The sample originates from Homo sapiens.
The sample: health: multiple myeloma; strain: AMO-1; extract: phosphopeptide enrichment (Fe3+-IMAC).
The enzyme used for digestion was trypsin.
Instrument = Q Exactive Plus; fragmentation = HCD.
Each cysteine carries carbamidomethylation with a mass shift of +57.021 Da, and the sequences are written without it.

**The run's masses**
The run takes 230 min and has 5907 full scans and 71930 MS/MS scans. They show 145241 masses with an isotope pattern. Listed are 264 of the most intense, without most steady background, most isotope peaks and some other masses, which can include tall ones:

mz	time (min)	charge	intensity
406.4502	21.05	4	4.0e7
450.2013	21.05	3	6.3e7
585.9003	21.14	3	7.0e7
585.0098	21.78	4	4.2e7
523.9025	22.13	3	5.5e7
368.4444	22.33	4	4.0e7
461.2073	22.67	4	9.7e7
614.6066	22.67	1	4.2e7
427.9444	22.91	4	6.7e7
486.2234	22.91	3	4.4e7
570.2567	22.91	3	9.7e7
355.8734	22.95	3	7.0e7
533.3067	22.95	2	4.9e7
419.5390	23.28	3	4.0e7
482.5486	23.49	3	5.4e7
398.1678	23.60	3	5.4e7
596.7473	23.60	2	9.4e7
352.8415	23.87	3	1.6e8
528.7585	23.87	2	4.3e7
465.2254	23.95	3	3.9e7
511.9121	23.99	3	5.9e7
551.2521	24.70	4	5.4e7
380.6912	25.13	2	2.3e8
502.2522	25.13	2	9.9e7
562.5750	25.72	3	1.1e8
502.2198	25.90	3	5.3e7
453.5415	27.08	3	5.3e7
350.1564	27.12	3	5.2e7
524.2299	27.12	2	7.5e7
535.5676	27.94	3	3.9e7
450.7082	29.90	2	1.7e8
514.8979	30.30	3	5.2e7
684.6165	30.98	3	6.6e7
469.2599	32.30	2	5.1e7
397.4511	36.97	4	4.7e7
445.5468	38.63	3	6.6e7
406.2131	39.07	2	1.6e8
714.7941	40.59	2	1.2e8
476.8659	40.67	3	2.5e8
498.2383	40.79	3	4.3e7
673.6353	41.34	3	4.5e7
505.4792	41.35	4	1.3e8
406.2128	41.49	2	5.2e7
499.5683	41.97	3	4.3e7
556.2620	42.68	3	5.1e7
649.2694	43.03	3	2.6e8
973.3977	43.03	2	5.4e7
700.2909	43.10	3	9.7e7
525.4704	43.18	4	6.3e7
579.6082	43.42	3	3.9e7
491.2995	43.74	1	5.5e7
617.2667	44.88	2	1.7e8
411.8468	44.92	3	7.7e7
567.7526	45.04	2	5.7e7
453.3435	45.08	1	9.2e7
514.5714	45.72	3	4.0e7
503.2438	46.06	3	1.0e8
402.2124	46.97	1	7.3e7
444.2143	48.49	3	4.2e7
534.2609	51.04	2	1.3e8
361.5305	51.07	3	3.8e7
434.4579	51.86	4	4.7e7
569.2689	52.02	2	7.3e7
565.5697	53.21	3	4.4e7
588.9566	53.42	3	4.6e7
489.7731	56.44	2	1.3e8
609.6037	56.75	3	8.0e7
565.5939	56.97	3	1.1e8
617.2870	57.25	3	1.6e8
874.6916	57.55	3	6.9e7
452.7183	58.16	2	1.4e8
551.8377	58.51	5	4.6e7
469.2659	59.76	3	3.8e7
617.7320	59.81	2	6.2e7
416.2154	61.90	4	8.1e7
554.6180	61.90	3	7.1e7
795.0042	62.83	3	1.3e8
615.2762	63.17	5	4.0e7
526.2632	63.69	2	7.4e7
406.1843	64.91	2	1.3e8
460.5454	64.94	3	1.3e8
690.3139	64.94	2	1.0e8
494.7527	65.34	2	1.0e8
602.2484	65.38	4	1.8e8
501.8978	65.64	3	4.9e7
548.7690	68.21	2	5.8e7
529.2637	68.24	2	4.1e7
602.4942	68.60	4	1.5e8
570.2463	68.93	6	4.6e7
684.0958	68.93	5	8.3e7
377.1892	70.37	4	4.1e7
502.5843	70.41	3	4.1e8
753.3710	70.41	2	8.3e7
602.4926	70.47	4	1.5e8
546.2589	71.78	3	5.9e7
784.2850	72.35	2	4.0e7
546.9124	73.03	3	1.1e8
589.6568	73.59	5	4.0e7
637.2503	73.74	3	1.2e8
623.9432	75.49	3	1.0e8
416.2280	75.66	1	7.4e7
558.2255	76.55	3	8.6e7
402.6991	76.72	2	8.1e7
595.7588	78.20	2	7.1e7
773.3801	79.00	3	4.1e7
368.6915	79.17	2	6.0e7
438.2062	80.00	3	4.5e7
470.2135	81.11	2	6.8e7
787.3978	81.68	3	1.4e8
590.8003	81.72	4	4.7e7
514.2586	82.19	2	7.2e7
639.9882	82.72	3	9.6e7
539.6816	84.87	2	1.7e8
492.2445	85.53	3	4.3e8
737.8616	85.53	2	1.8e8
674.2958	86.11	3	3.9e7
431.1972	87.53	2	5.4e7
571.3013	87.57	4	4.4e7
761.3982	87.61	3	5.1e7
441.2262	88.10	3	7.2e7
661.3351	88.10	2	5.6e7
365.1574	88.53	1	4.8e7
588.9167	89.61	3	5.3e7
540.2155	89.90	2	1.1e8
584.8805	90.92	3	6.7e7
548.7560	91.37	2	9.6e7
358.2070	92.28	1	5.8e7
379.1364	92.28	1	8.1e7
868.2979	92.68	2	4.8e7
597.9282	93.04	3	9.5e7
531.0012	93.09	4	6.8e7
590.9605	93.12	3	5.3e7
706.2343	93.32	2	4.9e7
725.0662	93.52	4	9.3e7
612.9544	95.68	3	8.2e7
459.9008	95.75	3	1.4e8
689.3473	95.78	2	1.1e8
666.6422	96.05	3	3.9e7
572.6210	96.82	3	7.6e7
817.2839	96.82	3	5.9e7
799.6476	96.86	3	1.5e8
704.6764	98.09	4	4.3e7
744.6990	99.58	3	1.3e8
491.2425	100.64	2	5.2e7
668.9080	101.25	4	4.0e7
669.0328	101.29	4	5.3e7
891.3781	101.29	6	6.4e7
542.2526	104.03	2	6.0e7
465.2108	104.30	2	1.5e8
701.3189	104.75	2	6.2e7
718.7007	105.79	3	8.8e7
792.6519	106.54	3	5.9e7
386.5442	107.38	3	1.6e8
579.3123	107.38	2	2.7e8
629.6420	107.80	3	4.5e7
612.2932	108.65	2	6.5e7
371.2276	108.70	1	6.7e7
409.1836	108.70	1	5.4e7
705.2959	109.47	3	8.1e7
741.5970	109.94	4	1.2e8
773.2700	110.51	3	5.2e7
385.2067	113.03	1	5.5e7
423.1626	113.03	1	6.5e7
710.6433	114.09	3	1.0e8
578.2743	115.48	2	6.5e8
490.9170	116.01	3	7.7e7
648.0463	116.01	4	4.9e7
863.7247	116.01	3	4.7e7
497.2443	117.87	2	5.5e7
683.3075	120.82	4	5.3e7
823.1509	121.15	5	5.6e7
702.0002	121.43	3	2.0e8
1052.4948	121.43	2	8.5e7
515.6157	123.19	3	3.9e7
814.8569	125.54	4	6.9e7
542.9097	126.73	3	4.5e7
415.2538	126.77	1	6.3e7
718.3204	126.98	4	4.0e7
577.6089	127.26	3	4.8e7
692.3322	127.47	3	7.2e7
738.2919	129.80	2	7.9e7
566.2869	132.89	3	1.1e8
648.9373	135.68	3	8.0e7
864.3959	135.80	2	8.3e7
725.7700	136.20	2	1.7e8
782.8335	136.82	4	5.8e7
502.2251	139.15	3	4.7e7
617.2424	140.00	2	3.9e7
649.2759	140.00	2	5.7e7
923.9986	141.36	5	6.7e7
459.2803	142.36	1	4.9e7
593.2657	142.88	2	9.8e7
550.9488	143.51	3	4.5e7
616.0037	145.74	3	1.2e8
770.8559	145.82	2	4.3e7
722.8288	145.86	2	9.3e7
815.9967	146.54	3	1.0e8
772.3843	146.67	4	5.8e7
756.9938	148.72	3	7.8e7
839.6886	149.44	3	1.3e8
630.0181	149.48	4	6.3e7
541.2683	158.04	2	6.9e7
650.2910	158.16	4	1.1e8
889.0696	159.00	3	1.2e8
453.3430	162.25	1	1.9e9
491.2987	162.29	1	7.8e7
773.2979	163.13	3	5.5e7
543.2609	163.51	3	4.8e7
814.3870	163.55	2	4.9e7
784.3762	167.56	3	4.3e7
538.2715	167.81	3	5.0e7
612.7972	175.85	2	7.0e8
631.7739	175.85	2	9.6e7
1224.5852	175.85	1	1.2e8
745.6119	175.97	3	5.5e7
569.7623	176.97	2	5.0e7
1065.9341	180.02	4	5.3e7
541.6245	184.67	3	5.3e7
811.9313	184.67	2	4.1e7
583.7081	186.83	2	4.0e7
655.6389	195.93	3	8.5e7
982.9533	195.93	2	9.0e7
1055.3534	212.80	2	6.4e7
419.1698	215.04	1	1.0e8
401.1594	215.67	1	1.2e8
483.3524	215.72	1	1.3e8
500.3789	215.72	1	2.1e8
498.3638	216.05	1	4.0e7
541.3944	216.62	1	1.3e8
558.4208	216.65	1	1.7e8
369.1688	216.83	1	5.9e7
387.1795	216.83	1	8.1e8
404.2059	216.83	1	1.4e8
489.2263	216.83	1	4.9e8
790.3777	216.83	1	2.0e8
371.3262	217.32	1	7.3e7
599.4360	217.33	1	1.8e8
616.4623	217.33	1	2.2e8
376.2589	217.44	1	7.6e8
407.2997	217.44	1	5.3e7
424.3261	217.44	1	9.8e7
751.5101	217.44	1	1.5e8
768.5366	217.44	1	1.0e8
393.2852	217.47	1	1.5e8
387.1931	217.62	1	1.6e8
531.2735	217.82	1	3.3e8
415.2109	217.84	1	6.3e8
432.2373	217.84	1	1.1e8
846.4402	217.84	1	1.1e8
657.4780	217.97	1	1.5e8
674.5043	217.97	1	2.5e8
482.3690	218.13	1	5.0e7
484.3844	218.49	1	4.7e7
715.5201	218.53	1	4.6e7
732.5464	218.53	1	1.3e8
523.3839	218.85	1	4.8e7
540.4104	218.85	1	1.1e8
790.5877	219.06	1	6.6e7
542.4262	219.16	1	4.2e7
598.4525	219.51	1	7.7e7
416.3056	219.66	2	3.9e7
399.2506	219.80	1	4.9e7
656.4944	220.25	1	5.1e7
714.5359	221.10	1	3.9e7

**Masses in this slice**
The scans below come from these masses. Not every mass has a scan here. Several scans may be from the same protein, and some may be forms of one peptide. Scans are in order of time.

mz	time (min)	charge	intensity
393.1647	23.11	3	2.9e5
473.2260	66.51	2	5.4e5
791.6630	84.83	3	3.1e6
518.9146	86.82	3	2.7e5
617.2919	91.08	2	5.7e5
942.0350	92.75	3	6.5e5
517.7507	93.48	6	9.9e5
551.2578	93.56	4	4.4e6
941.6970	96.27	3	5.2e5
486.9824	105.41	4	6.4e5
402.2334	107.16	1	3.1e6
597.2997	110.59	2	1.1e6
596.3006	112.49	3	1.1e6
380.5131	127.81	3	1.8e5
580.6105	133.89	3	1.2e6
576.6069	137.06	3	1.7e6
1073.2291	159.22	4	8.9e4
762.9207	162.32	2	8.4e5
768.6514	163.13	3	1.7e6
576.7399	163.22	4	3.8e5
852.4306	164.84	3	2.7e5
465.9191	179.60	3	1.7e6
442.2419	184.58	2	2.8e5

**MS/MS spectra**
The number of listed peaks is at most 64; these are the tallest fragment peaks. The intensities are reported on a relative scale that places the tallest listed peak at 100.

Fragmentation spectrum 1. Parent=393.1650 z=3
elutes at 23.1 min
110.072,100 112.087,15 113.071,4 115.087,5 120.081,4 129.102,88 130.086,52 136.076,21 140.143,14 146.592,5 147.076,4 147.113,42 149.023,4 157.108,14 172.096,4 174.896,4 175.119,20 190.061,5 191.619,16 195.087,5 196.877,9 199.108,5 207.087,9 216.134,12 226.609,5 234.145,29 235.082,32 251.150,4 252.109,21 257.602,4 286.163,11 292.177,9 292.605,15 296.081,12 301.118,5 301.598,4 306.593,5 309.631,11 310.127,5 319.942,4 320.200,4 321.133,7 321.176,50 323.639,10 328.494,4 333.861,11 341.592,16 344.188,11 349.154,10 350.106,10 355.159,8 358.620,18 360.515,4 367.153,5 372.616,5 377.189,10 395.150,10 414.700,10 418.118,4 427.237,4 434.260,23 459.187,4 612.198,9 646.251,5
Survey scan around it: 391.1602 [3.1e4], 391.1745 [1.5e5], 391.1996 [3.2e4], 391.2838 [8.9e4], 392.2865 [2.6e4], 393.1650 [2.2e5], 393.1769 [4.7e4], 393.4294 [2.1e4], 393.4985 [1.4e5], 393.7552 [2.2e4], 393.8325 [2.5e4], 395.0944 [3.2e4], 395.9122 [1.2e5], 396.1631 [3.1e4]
ID: NHS[+79.9663]MGHISSK
Confidence: 0.99
Annotation: 110.072 Imm-H; 129.102 y1-H2O; 130.086 y1-NH3; 321.176 y3; 147.113 y1; 235.082 b2-NH3; 234.145 y2; 434.260 y4; 252.109 b2; 216.134 y2-H2O; 286.163 y5^2+; 414.700 y8-H3PO4^2+; 321.133 b3-H3PO4; 646.251 b6-H3PO4; 372.616 b6^2+; 195.087 internal-GH; 251.150 internal-HI

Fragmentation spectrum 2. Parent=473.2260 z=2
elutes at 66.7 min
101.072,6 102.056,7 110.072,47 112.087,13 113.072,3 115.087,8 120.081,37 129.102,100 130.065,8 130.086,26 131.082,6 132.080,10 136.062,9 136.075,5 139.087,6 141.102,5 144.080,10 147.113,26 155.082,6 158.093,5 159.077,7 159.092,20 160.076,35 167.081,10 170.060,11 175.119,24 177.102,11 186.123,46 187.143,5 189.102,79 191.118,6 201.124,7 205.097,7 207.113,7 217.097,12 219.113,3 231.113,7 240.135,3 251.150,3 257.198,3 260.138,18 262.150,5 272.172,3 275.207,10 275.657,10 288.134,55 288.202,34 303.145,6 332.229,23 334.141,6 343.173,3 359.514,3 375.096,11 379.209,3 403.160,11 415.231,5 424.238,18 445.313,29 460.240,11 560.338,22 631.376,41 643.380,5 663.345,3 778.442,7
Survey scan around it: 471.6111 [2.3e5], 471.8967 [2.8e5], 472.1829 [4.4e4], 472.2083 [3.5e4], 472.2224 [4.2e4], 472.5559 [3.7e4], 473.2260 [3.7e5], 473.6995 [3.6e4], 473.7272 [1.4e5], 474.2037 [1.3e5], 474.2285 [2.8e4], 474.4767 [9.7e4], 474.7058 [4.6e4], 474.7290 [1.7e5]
ID: S[+79.9663]FADIGKK
Confidence: 0.99
Annotation: 129.102 y1-H2O; 288.134 b3-H3PO4; 631.376 y6; 120.081 Imm-F; 445.313 y4; 130.086 y1-NH3; 147.113 y1; 332.229 y3; 560.338 y5; 424.238 prec-H3PO4^2+; 217.097 b2-H3PO4; 403.160 b4-H3PO4; 275.207 y2; 778.442 y7; 334.141 internal-FAD; 257.198 y2-H2O

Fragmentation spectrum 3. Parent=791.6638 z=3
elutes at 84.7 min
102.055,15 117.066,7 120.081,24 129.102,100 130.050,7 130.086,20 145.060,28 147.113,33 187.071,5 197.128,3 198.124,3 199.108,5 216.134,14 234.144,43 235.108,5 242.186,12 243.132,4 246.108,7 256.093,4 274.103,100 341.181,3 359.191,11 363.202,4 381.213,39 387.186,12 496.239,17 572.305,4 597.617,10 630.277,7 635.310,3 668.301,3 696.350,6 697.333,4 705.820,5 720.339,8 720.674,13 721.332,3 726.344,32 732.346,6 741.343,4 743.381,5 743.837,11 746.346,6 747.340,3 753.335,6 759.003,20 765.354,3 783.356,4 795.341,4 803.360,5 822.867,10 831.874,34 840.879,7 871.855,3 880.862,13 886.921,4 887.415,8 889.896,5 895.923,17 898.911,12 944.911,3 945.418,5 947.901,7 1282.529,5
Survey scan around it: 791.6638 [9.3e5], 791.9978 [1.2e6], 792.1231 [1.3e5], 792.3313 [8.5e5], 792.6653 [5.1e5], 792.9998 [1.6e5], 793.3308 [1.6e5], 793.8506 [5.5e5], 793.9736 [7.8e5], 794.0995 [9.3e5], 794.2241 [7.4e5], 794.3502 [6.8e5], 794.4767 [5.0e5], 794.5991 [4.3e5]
ID: SGEIKGNGSGGS[+79.9663]RENS[+79.9663]TVDFSK
Confidence: 0.65
Runners-up: SGEIKGNGS[+79.9663]GGSRENS[+79.9663]TVDFSK (confidence 0.15); SGEIKGNGS[+79.9663]GGS[+79.9663]RENSTVDFSK (confidence 0.10); SGEIKGNGSGGSRENS[+79.9663]T[+79.9663]VDFSK (confidence 0.05)
Annotation under the best match: 129.102 y1-H2O; 274.103 b3; 234.144 y2; 381.213 y3; 147.113 y1; 726.344 b8-NH3; 145.060 b2; 120.081 Imm-F; 130.086 y1-NH3; 759.003 prec-H3PO4^3+; 496.239 y4; 102.055 Imm-E; 216.134 y2-H2O; 880.862 y17-H3PO4^2+; 387.186 b4; 242.186 internal-IK; 359.191 a4; 887.415 b10; 947.901 b19-H3PO4^2+; 117.066 a2; 246.108 a3; 696.350 y6; 187.071 internal-GE; 235.108 internal-FS; 945.418 y18-H3PO4^2+ iso1; 243.132 internal-EI; 363.202 y3-H2O; 572.305 b6; 256.093 b3-H2O; 944.911 y18-H3PO4^2+

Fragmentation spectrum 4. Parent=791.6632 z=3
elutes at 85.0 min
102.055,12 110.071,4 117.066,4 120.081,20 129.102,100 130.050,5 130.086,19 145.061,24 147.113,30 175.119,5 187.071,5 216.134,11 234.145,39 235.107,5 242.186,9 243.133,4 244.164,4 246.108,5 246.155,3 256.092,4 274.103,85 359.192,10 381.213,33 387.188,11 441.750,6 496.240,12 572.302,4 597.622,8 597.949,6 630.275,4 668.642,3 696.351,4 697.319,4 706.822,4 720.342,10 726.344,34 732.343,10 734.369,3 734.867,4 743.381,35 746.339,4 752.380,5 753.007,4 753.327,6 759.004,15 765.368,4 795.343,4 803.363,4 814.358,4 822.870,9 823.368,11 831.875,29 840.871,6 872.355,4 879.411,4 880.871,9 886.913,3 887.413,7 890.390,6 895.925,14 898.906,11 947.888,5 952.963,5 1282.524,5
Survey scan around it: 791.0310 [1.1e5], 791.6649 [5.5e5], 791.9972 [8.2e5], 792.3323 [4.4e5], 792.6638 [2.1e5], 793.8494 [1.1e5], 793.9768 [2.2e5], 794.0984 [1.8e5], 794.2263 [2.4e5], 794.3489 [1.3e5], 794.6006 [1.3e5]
ID: SGEIKGNGSGGS[+79.9663]RENS[+79.9663]TVDFSK
Confidence: 0.70
Runners-up: SGEIKGNGS[+79.9663]GGSRENS[+79.9663]TVDFSK (confidence 0.25)
Annotation under the best match: 129.102 y1-H2O; 274.103 b3; 234.145 y2; 726.344 b8-NH3; 381.213 y3; 147.113 y1; 145.061 b2; 120.081 Imm-F; 130.086 y1-NH3; 759.004 prec-H3PO4^3+; 102.055 Imm-E; 496.240 y4; 216.134 y2-H2O; 387.188 b4; 359.192 a4; 242.186 internal-IK; 880.871 y17-H3PO4^2+; 887.413 b10; 890.390 b18-H3PO4^2+; 187.071 internal-GE; 246.108 a3; 235.107 internal-FS; 696.351 y6; 243.133 internal-EI; 117.066 a2; 706.822 b15-H3PO4^2+; 572.302 b6; 256.092 b3-H2O

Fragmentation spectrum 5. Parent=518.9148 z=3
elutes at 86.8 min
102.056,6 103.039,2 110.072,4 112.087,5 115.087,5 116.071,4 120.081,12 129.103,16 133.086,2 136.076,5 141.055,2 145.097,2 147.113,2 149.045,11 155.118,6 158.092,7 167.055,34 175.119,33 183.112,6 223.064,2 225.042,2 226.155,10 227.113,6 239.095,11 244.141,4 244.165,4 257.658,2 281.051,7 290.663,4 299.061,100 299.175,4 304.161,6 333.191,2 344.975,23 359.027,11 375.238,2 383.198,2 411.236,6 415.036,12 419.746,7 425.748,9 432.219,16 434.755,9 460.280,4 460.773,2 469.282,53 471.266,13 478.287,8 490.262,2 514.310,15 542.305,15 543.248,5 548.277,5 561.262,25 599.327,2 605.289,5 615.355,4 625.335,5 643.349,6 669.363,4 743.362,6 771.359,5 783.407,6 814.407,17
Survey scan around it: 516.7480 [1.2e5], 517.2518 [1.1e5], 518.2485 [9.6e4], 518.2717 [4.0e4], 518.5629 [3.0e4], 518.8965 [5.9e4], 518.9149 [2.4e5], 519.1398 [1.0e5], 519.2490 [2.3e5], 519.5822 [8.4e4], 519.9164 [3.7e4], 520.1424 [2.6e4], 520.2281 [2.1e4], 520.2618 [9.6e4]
ID: SRLNATAS[+79.9663]LEQER
Confidence: 0.99
Annotation: 175.119 y1; 561.262 y4; 814.407 y7-H3PO4; 432.219 y3; 514.310 a5; 542.305 b5; 471.266 b4; 158.092 y1-NH3; 102.056 Imm-E; 227.113 b2-NH3; 743.362 y6-H3PO4; 643.349 b6; 783.407 b8-H3PO4; 304.161 y2; 625.335 b6-H2O; 543.248 y4-H2O; 112.087 Imm-R-NH3; 615.355 a6; 244.141 b2

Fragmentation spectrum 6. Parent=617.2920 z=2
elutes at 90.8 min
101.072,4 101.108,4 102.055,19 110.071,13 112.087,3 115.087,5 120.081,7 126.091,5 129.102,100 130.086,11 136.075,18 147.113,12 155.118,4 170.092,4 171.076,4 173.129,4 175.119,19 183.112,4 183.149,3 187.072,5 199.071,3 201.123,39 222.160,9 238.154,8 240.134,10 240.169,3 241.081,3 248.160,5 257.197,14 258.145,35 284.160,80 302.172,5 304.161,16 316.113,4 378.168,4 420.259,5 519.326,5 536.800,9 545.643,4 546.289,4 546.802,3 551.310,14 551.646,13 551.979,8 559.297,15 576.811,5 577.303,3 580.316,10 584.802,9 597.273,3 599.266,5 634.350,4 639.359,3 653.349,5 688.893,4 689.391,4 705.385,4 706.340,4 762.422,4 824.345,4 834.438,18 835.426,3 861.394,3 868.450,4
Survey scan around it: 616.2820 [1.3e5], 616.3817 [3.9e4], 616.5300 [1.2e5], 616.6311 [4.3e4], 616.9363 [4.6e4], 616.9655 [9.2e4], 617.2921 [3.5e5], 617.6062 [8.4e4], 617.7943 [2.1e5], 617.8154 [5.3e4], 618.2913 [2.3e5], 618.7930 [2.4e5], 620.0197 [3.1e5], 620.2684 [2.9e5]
ID: KKYVDAETS[+79.9663]L
Confidence: 0.80
Runners-up: KKYVDAET[+79.9663]SL (confidence 0.20)
Annotation under the best match: 201.123 y2-H3PO4; 102.055 Imm-E; 834.438 b7; 136.075 Imm-Y; 257.197 b2; 302.172 y3-H3PO4; 420.259 b3; 519.326 b4; 101.108 a1; 705.385 b6; 634.350 b5; 240.169 b2-NH3

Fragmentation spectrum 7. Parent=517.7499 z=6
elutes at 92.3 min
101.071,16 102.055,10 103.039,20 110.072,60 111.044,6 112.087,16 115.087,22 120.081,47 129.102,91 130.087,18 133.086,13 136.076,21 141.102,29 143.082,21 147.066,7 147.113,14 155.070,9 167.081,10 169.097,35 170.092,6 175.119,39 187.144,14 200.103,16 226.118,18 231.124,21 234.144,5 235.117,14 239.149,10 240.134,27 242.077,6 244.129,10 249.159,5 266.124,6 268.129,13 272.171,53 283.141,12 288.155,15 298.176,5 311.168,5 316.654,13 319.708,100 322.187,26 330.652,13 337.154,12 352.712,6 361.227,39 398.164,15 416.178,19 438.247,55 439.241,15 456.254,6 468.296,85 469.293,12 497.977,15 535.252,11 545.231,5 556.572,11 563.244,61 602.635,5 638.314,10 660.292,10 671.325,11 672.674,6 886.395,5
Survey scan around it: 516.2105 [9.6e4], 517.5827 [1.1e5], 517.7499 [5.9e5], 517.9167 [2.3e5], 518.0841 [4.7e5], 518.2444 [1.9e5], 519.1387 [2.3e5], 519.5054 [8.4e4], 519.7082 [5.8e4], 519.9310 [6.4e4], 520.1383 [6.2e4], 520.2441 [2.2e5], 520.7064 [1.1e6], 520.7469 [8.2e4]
ID: GDKDFPPAAAQVAHQKPHASMDKHPS[+79.9663]PR via the M+1 peak
Confidence: 0.90
Annotation: 563.244 b5; 110.072 Imm-H; 438.247 y4-H3PO4; 272.171 y2; 120.081 Imm-F; 175.119 y1; 240.134 internal-PAA; 416.178 b4; 101.071 Imm-Q; 112.087 Imm-R-NH3; 288.155 y5-H3PO4^2+; 398.164 b4-H2O; 330.652 b6^2+; 283.141 b3-H2O; 535.252 a5; 671.325 y12-H3PO4^2+; 660.292 b6; 311.168 internal-PAAA; 545.231 b5-H2O

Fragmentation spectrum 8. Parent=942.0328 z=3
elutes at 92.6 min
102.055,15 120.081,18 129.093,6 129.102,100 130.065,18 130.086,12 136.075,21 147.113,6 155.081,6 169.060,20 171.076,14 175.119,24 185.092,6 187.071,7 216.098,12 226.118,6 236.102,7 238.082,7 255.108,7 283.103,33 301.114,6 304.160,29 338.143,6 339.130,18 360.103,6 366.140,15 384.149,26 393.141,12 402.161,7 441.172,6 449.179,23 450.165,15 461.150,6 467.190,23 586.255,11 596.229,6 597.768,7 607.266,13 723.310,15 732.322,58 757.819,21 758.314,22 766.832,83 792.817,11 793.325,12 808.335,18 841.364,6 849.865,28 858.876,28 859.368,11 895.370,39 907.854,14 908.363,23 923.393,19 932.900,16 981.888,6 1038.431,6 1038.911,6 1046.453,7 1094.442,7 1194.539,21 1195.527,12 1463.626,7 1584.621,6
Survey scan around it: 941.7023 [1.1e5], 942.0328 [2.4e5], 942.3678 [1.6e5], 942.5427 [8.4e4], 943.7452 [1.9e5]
ID: EGNTTEDDFPS[+79.9663]SPGN[+0.9840]GNKSSNSSEER via the M+1 peak
Confidence: 0.90
Annotation: 766.832 y15-H2O^2+; 732.322 y14^2+; 895.370 y8; 283.103 b3-H2O; 304.160 y2; 858.876 y17-H3PO4^2+; 384.149 b4-H2O; 175.119 y1; 908.363 y17^2+ iso1; 1194.539 y11; 169.060 b2-H2O; 808.335 y7; 120.081 Imm-F; 723.310 y14-H2O^2+; 102.055 a1; 907.854 y17^2+; 607.266 y5; 216.098 internal-NT; 402.161 b4; 597.768 y11^2+; 187.071 b2; 1463.626 y14; 301.114 b3; 360.103 internal-EDD; 185.092 internal-SP; 461.150 internal-TEDD; 441.172 internal-PGN[+0.9840]GN; 155.081 internal-PG; 1038.911 y19^2+

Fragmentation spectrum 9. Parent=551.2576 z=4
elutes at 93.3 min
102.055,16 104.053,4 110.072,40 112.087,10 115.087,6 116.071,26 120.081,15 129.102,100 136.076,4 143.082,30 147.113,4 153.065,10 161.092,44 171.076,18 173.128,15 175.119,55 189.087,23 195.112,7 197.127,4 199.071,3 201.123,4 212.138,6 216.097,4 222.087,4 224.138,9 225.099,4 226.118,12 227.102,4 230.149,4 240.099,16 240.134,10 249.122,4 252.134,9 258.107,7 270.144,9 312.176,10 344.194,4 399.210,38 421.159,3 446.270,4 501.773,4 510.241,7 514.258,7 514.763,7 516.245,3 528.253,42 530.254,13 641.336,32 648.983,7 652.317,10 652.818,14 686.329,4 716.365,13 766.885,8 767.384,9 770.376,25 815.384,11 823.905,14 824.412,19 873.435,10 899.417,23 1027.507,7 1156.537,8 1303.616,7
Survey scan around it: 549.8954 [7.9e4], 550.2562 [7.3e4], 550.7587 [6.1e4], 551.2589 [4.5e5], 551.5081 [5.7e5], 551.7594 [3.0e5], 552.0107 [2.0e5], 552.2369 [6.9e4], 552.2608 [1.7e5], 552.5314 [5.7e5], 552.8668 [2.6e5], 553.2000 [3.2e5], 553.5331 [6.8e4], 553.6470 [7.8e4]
ID: TSS[+79.9663]TVNTKFEKEELESHR
Confidence: 0.55
Runners-up: TS[+79.9663]STVNTKFEKEELESHR (confidence 0.25); TSST[+79.9663]VNTKFEKEELESHR (confidence 0.15)
Annotation under the best match: 175.119 y1; 161.092 a2; 528.253 y4; 110.072 Imm-H; 399.210 y3; 641.336 y5; 770.376 y6; 189.087 b2; 899.417 y7; 824.412 y13^2+ iso1; 171.076 b2-H2O; 102.055 Imm-E; 120.081 Imm-F; 173.128 internal-TV-CO; 652.818 y10^2+ iso1; 823.905 y13^2+; 716.365 y11^2+; 815.384 y13-NH3^2+; 873.435 y14^2+; 112.087 Imm-R-NH3; 652.317 y10^2+; 312.176 y2; 767.384 y12^2+ iso1; 1156.537 y9; 766.885 y12^2+; 514.763 y8^2+ iso1; 1027.507 y8; 258.107 b3-H3PO4; 514.258 y8^2+; 510.241 y4-H2O; 212.138 internal-TK-H2O; 230.149 internal-TK; 216.097 internal-NT; 225.099 internal-SH; 201.123 internal-TV; 344.194 internal-NTK

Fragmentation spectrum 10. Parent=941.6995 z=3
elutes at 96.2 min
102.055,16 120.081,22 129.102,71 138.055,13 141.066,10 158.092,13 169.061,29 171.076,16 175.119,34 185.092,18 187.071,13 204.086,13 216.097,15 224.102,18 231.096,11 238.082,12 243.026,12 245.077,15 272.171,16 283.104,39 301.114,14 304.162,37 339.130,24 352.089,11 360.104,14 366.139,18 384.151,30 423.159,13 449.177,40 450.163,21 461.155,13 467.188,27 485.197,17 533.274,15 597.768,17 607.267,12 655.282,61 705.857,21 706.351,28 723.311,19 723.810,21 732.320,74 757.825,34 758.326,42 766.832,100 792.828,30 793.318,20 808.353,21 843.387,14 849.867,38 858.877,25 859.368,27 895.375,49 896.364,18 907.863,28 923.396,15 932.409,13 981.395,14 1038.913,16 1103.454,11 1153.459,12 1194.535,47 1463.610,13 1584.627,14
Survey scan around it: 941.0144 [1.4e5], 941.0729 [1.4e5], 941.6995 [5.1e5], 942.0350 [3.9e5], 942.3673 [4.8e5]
ID: EGNTTEDDFPS[+79.9663]SPGN[+0.9840]GNKSSNSSEER
Confidence: 0.90
Annotation: 766.832 y15-H2O^2+; 732.320 y14^2+; 655.282 y12^2+; 895.375 y8; 1194.535 y11; 283.104 b3-H2O; 304.162 y2; 175.119 y1; 384.151 b4-H2O; 169.061 b2-H2O; 907.863 y17^2+; 858.877 y17-H3PO4^2+; 120.081 Imm-F; 723.810 y14-NH3^2+; 723.311 y14-H2O^2+; 185.092 internal-SP; 485.197 b5-H2O; 597.768 y11^2+; 102.055 a1; 1038.913 y19^2+; 245.077 internal-ED; 216.097 internal-NT; 981.395 y18^2+; 301.114 b3; 360.104 internal-EDD; 187.071 b2; 932.409 y18-H3PO4^2+; 158.092 y1-NH3; 607.267 y5; 231.096 internal-TE; 1103.454 b22-H3PO4^2+; 352.089 internal-PS[+79.9663]S

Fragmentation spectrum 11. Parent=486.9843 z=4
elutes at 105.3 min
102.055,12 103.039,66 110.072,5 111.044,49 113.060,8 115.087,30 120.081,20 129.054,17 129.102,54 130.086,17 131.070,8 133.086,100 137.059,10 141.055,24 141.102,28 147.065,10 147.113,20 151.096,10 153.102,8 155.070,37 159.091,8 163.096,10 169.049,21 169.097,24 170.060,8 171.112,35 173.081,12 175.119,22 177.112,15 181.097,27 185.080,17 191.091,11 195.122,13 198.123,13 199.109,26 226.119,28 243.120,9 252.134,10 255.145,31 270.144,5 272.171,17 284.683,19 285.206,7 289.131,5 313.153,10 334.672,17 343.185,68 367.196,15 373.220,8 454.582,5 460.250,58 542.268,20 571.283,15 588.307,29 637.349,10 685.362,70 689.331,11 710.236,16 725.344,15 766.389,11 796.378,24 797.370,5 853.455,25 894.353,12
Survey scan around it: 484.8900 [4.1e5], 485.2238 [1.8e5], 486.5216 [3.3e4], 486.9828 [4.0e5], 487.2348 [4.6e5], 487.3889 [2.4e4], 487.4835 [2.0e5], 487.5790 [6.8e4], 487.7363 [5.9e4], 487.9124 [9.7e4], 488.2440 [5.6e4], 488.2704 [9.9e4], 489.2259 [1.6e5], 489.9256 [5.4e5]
ID: SDKS[+79.9663]PDLAPTPAPQSTPR
Confidence: 0.70
Runners-up: S[+79.9663]DKSPDLAPTPAPQSTPR (confidence 0.30)
Annotation under the best match: 685.362 y6; 343.185 y6^2+; 460.250 y4; 255.145 y2-NH3; 588.307 y5; 853.455 y8; 796.378 b8-H3PO4; 175.119 y1; 272.171 y2; 334.672 y6-NH3^2+; 710.236 b6; 725.344 b7-H3PO4; 571.283 y5-NH3; 367.196 internal-APTP; 894.353 b8; 313.153 b3-H2O; 252.134 internal-APT-H2O; 373.220 y3; 270.144 internal-APT

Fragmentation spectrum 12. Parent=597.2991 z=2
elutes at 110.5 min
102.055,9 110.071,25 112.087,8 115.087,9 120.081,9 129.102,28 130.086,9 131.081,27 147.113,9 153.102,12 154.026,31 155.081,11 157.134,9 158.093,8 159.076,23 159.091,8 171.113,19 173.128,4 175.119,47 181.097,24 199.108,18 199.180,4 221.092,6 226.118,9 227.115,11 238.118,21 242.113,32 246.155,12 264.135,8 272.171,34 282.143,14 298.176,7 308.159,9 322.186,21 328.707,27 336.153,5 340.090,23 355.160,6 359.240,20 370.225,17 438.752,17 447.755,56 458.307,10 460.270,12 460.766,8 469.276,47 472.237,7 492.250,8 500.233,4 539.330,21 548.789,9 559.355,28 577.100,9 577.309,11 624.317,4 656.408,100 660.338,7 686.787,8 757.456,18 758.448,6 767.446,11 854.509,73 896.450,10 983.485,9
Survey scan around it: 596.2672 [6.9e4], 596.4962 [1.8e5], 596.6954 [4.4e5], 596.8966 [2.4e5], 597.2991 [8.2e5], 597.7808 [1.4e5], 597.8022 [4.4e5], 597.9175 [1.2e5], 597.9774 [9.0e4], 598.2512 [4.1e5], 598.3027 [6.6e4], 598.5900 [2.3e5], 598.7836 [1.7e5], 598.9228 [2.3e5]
ID: SAT[+79.9663]PTPTVIAR
Confidence: 0.99
Annotation: 656.408 y6; 854.509 y8; 469.276 y9-H3PO4^2+; 175.119 y1; 242.113 b3-H3PO4; 559.355 y5; 131.081 a2; 328.707 y6^2+; 181.097 internal-PT-H2O; 159.076 b2; 340.090 b3; 359.240 y3; 171.113 internal-PT-CO; 757.456 y7; 199.108 internal-PT; 370.225 y7-H2O^2+; 246.155 y2; 458.307 y4; 112.087 Imm-R-NH3; 158.093 y1-NH3; 298.176 internal-PTV

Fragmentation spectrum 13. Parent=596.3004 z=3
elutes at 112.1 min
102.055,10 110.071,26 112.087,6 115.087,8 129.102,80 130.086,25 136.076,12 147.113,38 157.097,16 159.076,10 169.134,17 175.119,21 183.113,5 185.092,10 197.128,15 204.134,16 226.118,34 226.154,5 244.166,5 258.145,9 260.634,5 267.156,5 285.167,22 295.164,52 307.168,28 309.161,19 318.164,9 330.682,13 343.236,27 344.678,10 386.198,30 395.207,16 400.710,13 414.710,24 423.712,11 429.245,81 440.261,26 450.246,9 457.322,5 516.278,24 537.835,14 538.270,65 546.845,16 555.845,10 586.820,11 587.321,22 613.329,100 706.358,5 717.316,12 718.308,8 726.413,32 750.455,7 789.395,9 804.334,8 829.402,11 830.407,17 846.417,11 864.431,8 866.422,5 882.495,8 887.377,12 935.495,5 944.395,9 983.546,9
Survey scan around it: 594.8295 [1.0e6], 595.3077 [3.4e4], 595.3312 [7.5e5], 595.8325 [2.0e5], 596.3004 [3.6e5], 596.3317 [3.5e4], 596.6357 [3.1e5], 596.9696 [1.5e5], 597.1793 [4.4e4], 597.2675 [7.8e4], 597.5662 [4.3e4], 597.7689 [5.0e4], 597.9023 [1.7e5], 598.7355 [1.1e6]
ID: RGAPSS[+79.9663]PATGVLPSPQGK
Confidence: 0.75
Runners-up: RGAPS[+79.9663]SPATGVLPSPQGK (confidence 0.20)
Annotation under the best match: 613.329 y6; 429.245 y4; 129.102 y1-H2O; 538.270 b6-H3PO4; 147.113 y1; 226.118 internal-PQ; 726.413 y7; 307.168 y6^2+; 130.086 y1-NH3; 516.278 y5; 587.321 b13-H3PO4^2+; 285.167 b3; 204.134 y2; 157.097 internal-GV; 887.377 b9-H2O; 159.076 internal-TG; 185.092 internal-PS; 944.395 b10-H2O; 983.546 y10; 258.145 internal-TGV; 318.164 b7-H3PO4^2+; 864.431 b10-H3PO4; 804.334 b8; 882.495 y9; 112.087 Imm-R-NH3; 706.358 b8-H3PO4; 267.156 b3-H2O

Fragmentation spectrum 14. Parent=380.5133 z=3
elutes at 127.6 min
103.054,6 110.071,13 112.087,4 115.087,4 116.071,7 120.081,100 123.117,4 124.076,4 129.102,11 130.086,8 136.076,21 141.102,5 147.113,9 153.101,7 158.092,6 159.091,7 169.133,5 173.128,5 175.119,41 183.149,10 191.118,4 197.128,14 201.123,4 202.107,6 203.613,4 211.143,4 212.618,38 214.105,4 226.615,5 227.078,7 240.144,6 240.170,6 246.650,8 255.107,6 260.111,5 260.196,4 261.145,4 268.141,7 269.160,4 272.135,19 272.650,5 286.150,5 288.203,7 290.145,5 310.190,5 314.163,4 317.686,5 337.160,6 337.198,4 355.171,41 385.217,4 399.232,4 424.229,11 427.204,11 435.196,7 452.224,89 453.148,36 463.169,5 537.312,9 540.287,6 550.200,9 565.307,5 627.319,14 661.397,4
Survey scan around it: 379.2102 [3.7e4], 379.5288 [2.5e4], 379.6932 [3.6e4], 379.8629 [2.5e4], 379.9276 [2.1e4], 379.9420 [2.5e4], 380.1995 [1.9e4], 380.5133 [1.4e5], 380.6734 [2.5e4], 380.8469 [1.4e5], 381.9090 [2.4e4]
ID: FAT[+79.9663]LSLHDR
Confidence: 0.99
Annotation: 120.081 Imm-F; 175.119 y1; 272.135 y2-H2O; 627.319 y5; 110.071 Imm-H; 427.204 y3; 158.092 y1-NH3; 540.287 y4; 290.145 y2; 214.105 y3^2+; 314.163 y5^2+; 112.087 Imm-R-NH3; 191.118 a2

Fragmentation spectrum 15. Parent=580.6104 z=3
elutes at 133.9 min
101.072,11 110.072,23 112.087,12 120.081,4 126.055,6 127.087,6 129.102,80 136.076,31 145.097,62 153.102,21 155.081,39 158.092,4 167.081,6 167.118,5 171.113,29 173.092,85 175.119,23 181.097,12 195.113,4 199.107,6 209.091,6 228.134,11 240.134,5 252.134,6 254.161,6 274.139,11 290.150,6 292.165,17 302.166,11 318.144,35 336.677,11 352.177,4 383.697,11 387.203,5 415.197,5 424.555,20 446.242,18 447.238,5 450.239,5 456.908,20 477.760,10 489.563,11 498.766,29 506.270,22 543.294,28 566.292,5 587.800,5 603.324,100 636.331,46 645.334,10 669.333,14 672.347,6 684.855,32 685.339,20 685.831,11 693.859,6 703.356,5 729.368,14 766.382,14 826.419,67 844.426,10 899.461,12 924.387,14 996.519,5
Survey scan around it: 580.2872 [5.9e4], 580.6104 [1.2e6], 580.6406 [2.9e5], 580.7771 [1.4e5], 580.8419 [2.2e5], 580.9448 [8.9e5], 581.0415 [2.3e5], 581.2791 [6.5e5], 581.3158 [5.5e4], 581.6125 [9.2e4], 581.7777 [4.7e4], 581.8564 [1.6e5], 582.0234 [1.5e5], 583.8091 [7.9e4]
ID: TATPPGYKPGS[+79.9663]PPSFR
Confidence: 0.99
Annotation: 603.324 y5; 173.092 b2; 826.419 y8-H3PO4; 145.097 a2; 636.331 y12-H3PO4^2+; 155.081 b2-H2O; 318.144 internal-PGY; 684.855 y13-H3PO4^2+; 136.076 Imm-Y; 171.113 internal-TP-CO; 543.294 internal-PPGYK; 175.119 y1; 506.270 y4; 446.242 internal-PGYK; 292.165 internal-YK; 729.368 y7-H3PO4; 181.097 internal-TP-H2O; 112.087 Imm-R-NH3; 489.563 y13^3+; 336.677 y6-H3PO4^2+; 274.139 b3; 302.166 y5^2+; 477.760 y9-H3PO4^2+; 672.347 y6-H3PO4; 252.134 internal-PPG; 199.107 internal-TP; 587.800 y11-H3PO4^2+; 450.239 b5-H2O; 167.118 internal-PP-CO; 415.197 internal-PPGY; 120.081 Imm-F; 195.113 internal-PP; 158.092 y1-NH3

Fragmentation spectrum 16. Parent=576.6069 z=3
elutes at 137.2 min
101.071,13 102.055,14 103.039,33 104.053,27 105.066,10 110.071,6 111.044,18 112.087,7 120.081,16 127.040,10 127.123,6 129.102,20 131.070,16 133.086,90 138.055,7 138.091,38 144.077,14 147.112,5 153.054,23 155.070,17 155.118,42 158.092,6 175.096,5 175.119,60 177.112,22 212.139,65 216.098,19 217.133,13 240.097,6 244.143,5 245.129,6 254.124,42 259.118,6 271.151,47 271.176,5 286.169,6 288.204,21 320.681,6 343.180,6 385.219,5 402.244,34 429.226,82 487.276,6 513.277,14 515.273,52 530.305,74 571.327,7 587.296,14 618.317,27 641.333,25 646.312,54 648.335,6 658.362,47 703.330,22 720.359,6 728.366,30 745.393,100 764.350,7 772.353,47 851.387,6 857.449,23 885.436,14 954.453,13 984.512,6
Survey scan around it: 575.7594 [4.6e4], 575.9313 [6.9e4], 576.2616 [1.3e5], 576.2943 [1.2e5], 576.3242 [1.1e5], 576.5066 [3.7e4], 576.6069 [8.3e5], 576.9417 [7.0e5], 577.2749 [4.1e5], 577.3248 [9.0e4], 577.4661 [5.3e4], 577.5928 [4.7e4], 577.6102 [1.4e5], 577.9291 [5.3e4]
ID: NRPFMGS[+79.9663]ISQQNIR
Confidence: 0.99
Annotation: 745.393 y6; 530.305 y4; 175.119 y1; 646.312 b5; 515.273 b4; 658.362 y5; 772.353 b7-H3PO4; 271.151 b2; 254.124 b2-NH3; 402.244 y3; 728.366 y6-NH3; 618.317 a5; 104.053 Imm-M; 641.333 y5-NH3; 703.330 b6; 288.204 y2; 216.098 internal-SQ; 120.081 Imm-F; 513.277 y4-NH3; 885.436 b8-H3PO4; 101.071 Imm-Q; 217.133 internal-PF-CO; 112.087 Imm-R-NH3; 245.129 internal-PF; 487.276 a4; 984.512 y9-H3PO4; 158.092 y1-NH3; 385.219 y3-NH3; 271.176 y2-NH3

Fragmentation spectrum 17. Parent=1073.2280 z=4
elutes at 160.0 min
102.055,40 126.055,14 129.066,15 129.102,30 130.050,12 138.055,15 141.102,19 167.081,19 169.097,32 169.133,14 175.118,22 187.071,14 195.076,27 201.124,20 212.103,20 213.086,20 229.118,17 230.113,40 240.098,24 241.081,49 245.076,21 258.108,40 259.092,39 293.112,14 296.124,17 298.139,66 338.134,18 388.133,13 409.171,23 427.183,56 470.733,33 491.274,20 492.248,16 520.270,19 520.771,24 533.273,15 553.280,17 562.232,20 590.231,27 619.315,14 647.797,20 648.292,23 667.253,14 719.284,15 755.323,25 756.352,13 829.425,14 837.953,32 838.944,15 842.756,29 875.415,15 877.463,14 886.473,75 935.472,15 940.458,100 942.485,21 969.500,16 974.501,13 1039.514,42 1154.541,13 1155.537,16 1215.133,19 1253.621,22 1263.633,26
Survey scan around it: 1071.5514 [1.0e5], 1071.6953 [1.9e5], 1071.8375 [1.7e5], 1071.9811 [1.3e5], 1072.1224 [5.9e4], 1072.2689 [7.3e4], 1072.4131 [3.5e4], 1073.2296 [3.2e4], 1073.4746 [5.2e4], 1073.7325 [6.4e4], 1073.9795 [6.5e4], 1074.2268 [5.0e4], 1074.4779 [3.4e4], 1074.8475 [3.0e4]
ID: QEPAEEYETPES[+79.9663]PVPPARS[+79.9663]PS[+79.9663]PPPKVVDVPSHASQSAR
Confidence: 0.40
Runners-up: QEPAEEYET[+79.9663]PESPVPPARS[+79.9663]PS[+79.9663]PPPKVVDVPSHASQSAR (confidence 0.35); QEPAEEY[+79.9663]ETPESPVPPARS[+79.9663]PS[+79.9663]PPPKVVDVPSHASQSAR (confidence 0.05)
Annotation under the best match: 940.458 y9; 886.473 y17^2+; 298.139 internal-EPA; 427.183 internal-EPAE; 241.081 b2-NH3; 230.113 a2; 258.108 b2; 102.055 Imm-E; 259.092 internal-EE; 470.733 y9^2+; 169.097 internal-PA; 837.953 y16^2+; 1263.633 y24-H3PO4^2+; 520.771 y10^2+ iso1; 240.098 b2-H2O; 409.171 b4-NH3; 175.118 y1; 1253.621 y12; 141.102 internal-PA-CO; 520.270 y10^2+; 338.134 b3-NH3; 969.500 y19-H3PO4^2+; 1155.537 y11 iso1; 719.284 internal-PAEEYE; 875.415 y24^3+; 293.112 internal-EY; 619.315 y6; 877.463 y17-H2O^2+; 667.253 b6-NH3; 829.425 y16-NH3^2+; 1154.541 y11

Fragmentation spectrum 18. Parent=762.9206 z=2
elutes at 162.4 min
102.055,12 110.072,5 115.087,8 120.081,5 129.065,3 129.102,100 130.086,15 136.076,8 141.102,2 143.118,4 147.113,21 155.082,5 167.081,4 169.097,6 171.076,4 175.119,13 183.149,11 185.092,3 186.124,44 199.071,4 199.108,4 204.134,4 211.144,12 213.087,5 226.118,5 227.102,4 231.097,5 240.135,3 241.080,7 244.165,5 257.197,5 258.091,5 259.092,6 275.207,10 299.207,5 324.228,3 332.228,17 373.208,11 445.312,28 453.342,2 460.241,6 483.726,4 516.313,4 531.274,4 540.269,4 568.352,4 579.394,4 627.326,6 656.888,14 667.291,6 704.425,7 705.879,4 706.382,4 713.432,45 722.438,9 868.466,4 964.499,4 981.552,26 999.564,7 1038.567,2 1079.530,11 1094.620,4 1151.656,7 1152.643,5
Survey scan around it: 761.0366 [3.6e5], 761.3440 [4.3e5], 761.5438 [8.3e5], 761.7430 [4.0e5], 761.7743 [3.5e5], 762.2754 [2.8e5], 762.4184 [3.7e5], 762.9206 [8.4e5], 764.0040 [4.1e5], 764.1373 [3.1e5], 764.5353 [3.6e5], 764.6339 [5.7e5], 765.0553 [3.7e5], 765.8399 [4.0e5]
ID: IPLVRS[+79.9663]FADIGKK via the M+1 peak
Confidence: 0.95
Annotation: 129.102 y1-H2O; 713.432 prec-H3PO4^2+; 445.312 y4; 981.552 b9-H3PO4; 147.113 y1; 332.228 y3; 130.086 y1-NH3; 656.888 y12-H3PO4^2+; 211.144 b2; 183.149 a2; 1079.530 b9; 275.207 y2; 1151.656 b11-H3PO4; 120.081 Imm-F; 257.197 y2-H2O; 299.207 internal-IGK; 706.382 y12^2+ iso1; 705.879 y12^2+; 964.499 b8; 540.269 b9^2+; 579.394 b5; 324.228 b3

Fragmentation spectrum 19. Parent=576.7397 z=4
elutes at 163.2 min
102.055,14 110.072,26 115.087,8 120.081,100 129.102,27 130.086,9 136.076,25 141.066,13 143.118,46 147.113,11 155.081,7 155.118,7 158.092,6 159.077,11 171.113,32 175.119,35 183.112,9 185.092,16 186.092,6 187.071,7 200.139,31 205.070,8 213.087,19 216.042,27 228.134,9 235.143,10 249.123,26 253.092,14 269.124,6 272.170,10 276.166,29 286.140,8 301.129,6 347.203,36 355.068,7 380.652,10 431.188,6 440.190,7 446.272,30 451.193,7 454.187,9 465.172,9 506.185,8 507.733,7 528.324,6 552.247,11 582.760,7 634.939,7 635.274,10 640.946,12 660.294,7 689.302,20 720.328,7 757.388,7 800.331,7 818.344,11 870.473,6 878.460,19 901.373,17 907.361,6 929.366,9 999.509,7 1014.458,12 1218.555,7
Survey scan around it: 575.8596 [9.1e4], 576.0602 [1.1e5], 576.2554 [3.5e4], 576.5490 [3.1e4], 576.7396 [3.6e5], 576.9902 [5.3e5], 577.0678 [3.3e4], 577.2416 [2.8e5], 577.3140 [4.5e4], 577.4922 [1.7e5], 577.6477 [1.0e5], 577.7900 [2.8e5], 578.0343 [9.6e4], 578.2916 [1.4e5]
ID: VADPDHDHTGFLT[+79.9663]EY[+79.9663]VATR
Confidence: 0.99
Annotation: 120.081 Imm-F; 143.118 a2; 347.203 y3; 175.119 y1; 171.113 b2; 446.272 y4; 276.166 y2; 216.042 Imm-Y(ph); 110.072 Imm-H; 136.076 Imm-Y; 689.302 y5; 213.087 internal-DP; 901.373 y7-H3PO4; 185.092 internal-DP-CO; 253.092 internal-DH; 102.055 Imm-E; 141.066 internal-TG-H2O; 1014.458 y8-H3PO4; 159.077 internal-TG; 552.247 prec-H3PO4^4+; 818.344 y6; 635.274 b6; 465.172 internal-DPDH; 286.140 b3; 800.331 y6-H2O; 507.733 y8-H3PO4^2+; 187.071 internal-AD; 451.193 y7-H3PO4^2+; 1218.555 y10-H3PO4; 158.092 y1-NH3

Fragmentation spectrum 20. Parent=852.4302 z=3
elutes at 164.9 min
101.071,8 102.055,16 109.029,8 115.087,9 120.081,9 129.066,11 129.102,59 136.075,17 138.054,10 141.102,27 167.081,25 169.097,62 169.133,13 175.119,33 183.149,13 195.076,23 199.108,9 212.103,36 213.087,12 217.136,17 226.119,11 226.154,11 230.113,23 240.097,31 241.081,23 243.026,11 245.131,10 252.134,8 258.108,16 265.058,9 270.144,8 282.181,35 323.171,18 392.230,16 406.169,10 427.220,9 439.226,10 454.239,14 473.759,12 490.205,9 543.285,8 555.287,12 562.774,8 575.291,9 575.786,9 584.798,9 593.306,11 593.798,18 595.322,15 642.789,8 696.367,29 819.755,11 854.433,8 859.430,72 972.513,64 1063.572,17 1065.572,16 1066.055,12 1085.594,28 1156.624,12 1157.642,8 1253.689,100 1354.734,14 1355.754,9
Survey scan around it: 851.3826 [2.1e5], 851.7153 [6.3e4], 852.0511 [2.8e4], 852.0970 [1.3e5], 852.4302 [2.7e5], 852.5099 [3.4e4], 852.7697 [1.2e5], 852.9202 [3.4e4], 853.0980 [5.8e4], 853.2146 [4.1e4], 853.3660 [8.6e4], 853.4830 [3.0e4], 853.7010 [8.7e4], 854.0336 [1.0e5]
ID: QEPS[+79.9663]PKPNNKTPAILYTYSGLR via the M+1 peak
Confidence: 0.85
Annotation: 1253.689 y11; 859.430 y7; 972.513 y8; 169.097 internal-PA; 212.103 internal-PN; 282.181 internal-PAI; 175.119 y1; 240.097 b2-H2O; 696.367 y6; 1085.594 y9; 141.102 internal-PA-CO; 241.081 b2-NH3; 230.113 a2; 136.075 Imm-Y; 258.108 b2; 102.055 Imm-E; 595.322 y5; 1354.734 y12; 454.239 internal-KPNN; 555.287 internal-PNNKT; 226.154 internal-PK; 490.205 internal-PS[+79.9663]PK; 265.058 internal-PS[+79.9663]; 199.108 internal-TP; 642.789 b11-NH3^2+; 101.071 a1; 252.134 internal-TPA-H2O; 270.144 internal-TPA

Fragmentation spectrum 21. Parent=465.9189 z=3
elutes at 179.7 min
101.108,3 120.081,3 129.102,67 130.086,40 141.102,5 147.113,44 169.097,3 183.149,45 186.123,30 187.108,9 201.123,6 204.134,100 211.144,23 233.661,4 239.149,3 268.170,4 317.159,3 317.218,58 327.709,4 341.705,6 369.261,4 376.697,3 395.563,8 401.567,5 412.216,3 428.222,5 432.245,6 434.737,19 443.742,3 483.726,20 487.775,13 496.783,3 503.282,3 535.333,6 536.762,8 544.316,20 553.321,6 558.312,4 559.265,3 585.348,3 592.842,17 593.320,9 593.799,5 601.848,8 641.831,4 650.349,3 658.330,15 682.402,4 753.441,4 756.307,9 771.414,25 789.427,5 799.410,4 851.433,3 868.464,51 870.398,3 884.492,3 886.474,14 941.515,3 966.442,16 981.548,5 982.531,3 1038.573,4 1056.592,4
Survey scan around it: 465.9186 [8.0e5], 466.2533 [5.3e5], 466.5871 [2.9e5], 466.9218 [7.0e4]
ID: IPLVRS[+79.9663]FADIGK
Confidence: 0.85
Runners-up: IPIVRS[+79.9663]FADIGK (confidence 0.15)
Annotation under the best match: 204.134 y2; 129.102 y1-H2O; 317.218 y3; 183.149 a2; 147.113 y1; 130.086 y1-NH3; 186.123 y2-H2O; 211.144 b2; 544.316 y10-H3PO4^2+; 592.842 y11-H3PO4^2+; 487.775 y9-H3PO4^2+; 187.108 y2-NH3; 536.762 y9^2+; 432.245 y4; 981.548 b9-H3PO4; 428.222 y11^3+; 641.831 y11^2+; 369.261 internal-LVR; 120.081 Imm-F; 503.282 y5; 101.108 Imm-K; 650.349 y6

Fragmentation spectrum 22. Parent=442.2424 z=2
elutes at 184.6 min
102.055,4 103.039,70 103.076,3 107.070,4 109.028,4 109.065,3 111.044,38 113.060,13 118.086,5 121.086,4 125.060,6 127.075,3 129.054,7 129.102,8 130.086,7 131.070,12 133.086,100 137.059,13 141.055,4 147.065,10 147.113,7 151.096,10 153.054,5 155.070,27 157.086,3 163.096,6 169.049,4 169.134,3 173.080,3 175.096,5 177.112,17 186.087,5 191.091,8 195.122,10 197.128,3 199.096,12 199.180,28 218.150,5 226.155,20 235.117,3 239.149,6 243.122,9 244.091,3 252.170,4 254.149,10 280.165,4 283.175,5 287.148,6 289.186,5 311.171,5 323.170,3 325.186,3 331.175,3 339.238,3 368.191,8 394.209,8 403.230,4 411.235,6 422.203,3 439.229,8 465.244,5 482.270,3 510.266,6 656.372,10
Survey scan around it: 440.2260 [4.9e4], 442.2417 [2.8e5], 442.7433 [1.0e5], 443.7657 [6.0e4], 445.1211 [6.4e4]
ID: unassigned

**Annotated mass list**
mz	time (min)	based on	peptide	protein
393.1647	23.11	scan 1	NHS[+79.9663]MGHISSK	WDR20
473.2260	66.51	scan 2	S[+79.9663]FADIGKK	SLC4A7 (or a close relative)
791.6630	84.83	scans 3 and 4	SGEIKGNGSGGS[+79.9663]RENS[+79.9663]TVDFSK (site uncertain)	SLC4A7
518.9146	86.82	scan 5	SRLNATAS[+79.9663]LEQER	WFS1
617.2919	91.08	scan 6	KKYVDAETS[+79.9663]L (site uncertain)	SLC4A7
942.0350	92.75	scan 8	EGNTTEDDFPS[+79.9663]SPGN[+0.9840]GNKSSNSSEER via the M+1 peak	WTAP
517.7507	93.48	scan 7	GDKDFPPAAAQVAHQKPHASMDKHPS[+79.9663]PR via the M+1 peak	DAP
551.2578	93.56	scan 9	TSS[+79.9663]TVNTKFEKEELESHR (site uncertain)	SLC4A7
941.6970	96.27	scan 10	EGNTTEDDFPS[+79.9663]SPGN[+0.9840]GNKSSNSSEER	WTAP
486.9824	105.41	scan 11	SDKS[+79.9663]PDLAPTPAPQSTPR (site uncertain)	EIF2A
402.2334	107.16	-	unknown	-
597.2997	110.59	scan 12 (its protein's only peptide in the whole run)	SAT[+79.9663]PTPTVIAR	ZNF516 (rests on one peptide)
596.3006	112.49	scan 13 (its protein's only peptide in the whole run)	RGAPSS[+79.9663]PATGVLPSPQGK (site uncertain)	NUP188 (rests on one peptide)
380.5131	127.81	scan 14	FAT[+79.9663]LSLHDR	WDR20
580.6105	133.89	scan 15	TATPPGYKPGS[+79.9663]PPSFR	ATN1
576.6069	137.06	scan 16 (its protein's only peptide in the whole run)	NRPFMGS[+79.9663]ISQQNIR	PIH1D1 (rests on one peptide)
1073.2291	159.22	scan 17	QEPAEEYETPES[+79.9663]PVPPARS[+79.9663]PS[+79.9663]PPPKVVDVPSHASQSAR (only a guess)	ATN1, if the peptide is right
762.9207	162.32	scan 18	IPLVRS[+79.9663]FADIGKK via the M+1 peak	SLC4A7 (or a close relative)
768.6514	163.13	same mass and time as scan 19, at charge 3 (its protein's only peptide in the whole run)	VADPDHDHTGFLT[+79.9663]EY[+79.9663]VATR	MAPK1 (rests on one peptide)
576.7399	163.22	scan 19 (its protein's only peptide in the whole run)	VADPDHDHTGFLT[+79.9663]EY[+79.9663]VATR	MAPK1 (rests on one peptide)
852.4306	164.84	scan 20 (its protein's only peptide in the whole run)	QEPS[+79.9663]PKPNNKTPAILYTYSGLR via the M+1 peak	CPSF7 (rests on one peptide)
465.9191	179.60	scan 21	IPLVRS[+79.9663]FADIGK	SLC4A7 (or a close relative)
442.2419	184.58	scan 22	unknown	-

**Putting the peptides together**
- Scans 1 and 14: 2 peptides of WD repeat-containing protein 20 (WDR20, Q8TBZ3). These scans cover residues 461-469 and 481-490 of its 569 residues.
- Scans 2, 3, 4, 6, 9, 18 and 21: 6 peptides of Sodium bicarbonate cotransporter 3 (SLC4A7, Q9Y6M7). These scans cover residues 24-41, 228-240, 392-413 and 1205-1214 of its 1214 residues. 3 of the peptides could also come from a close relative.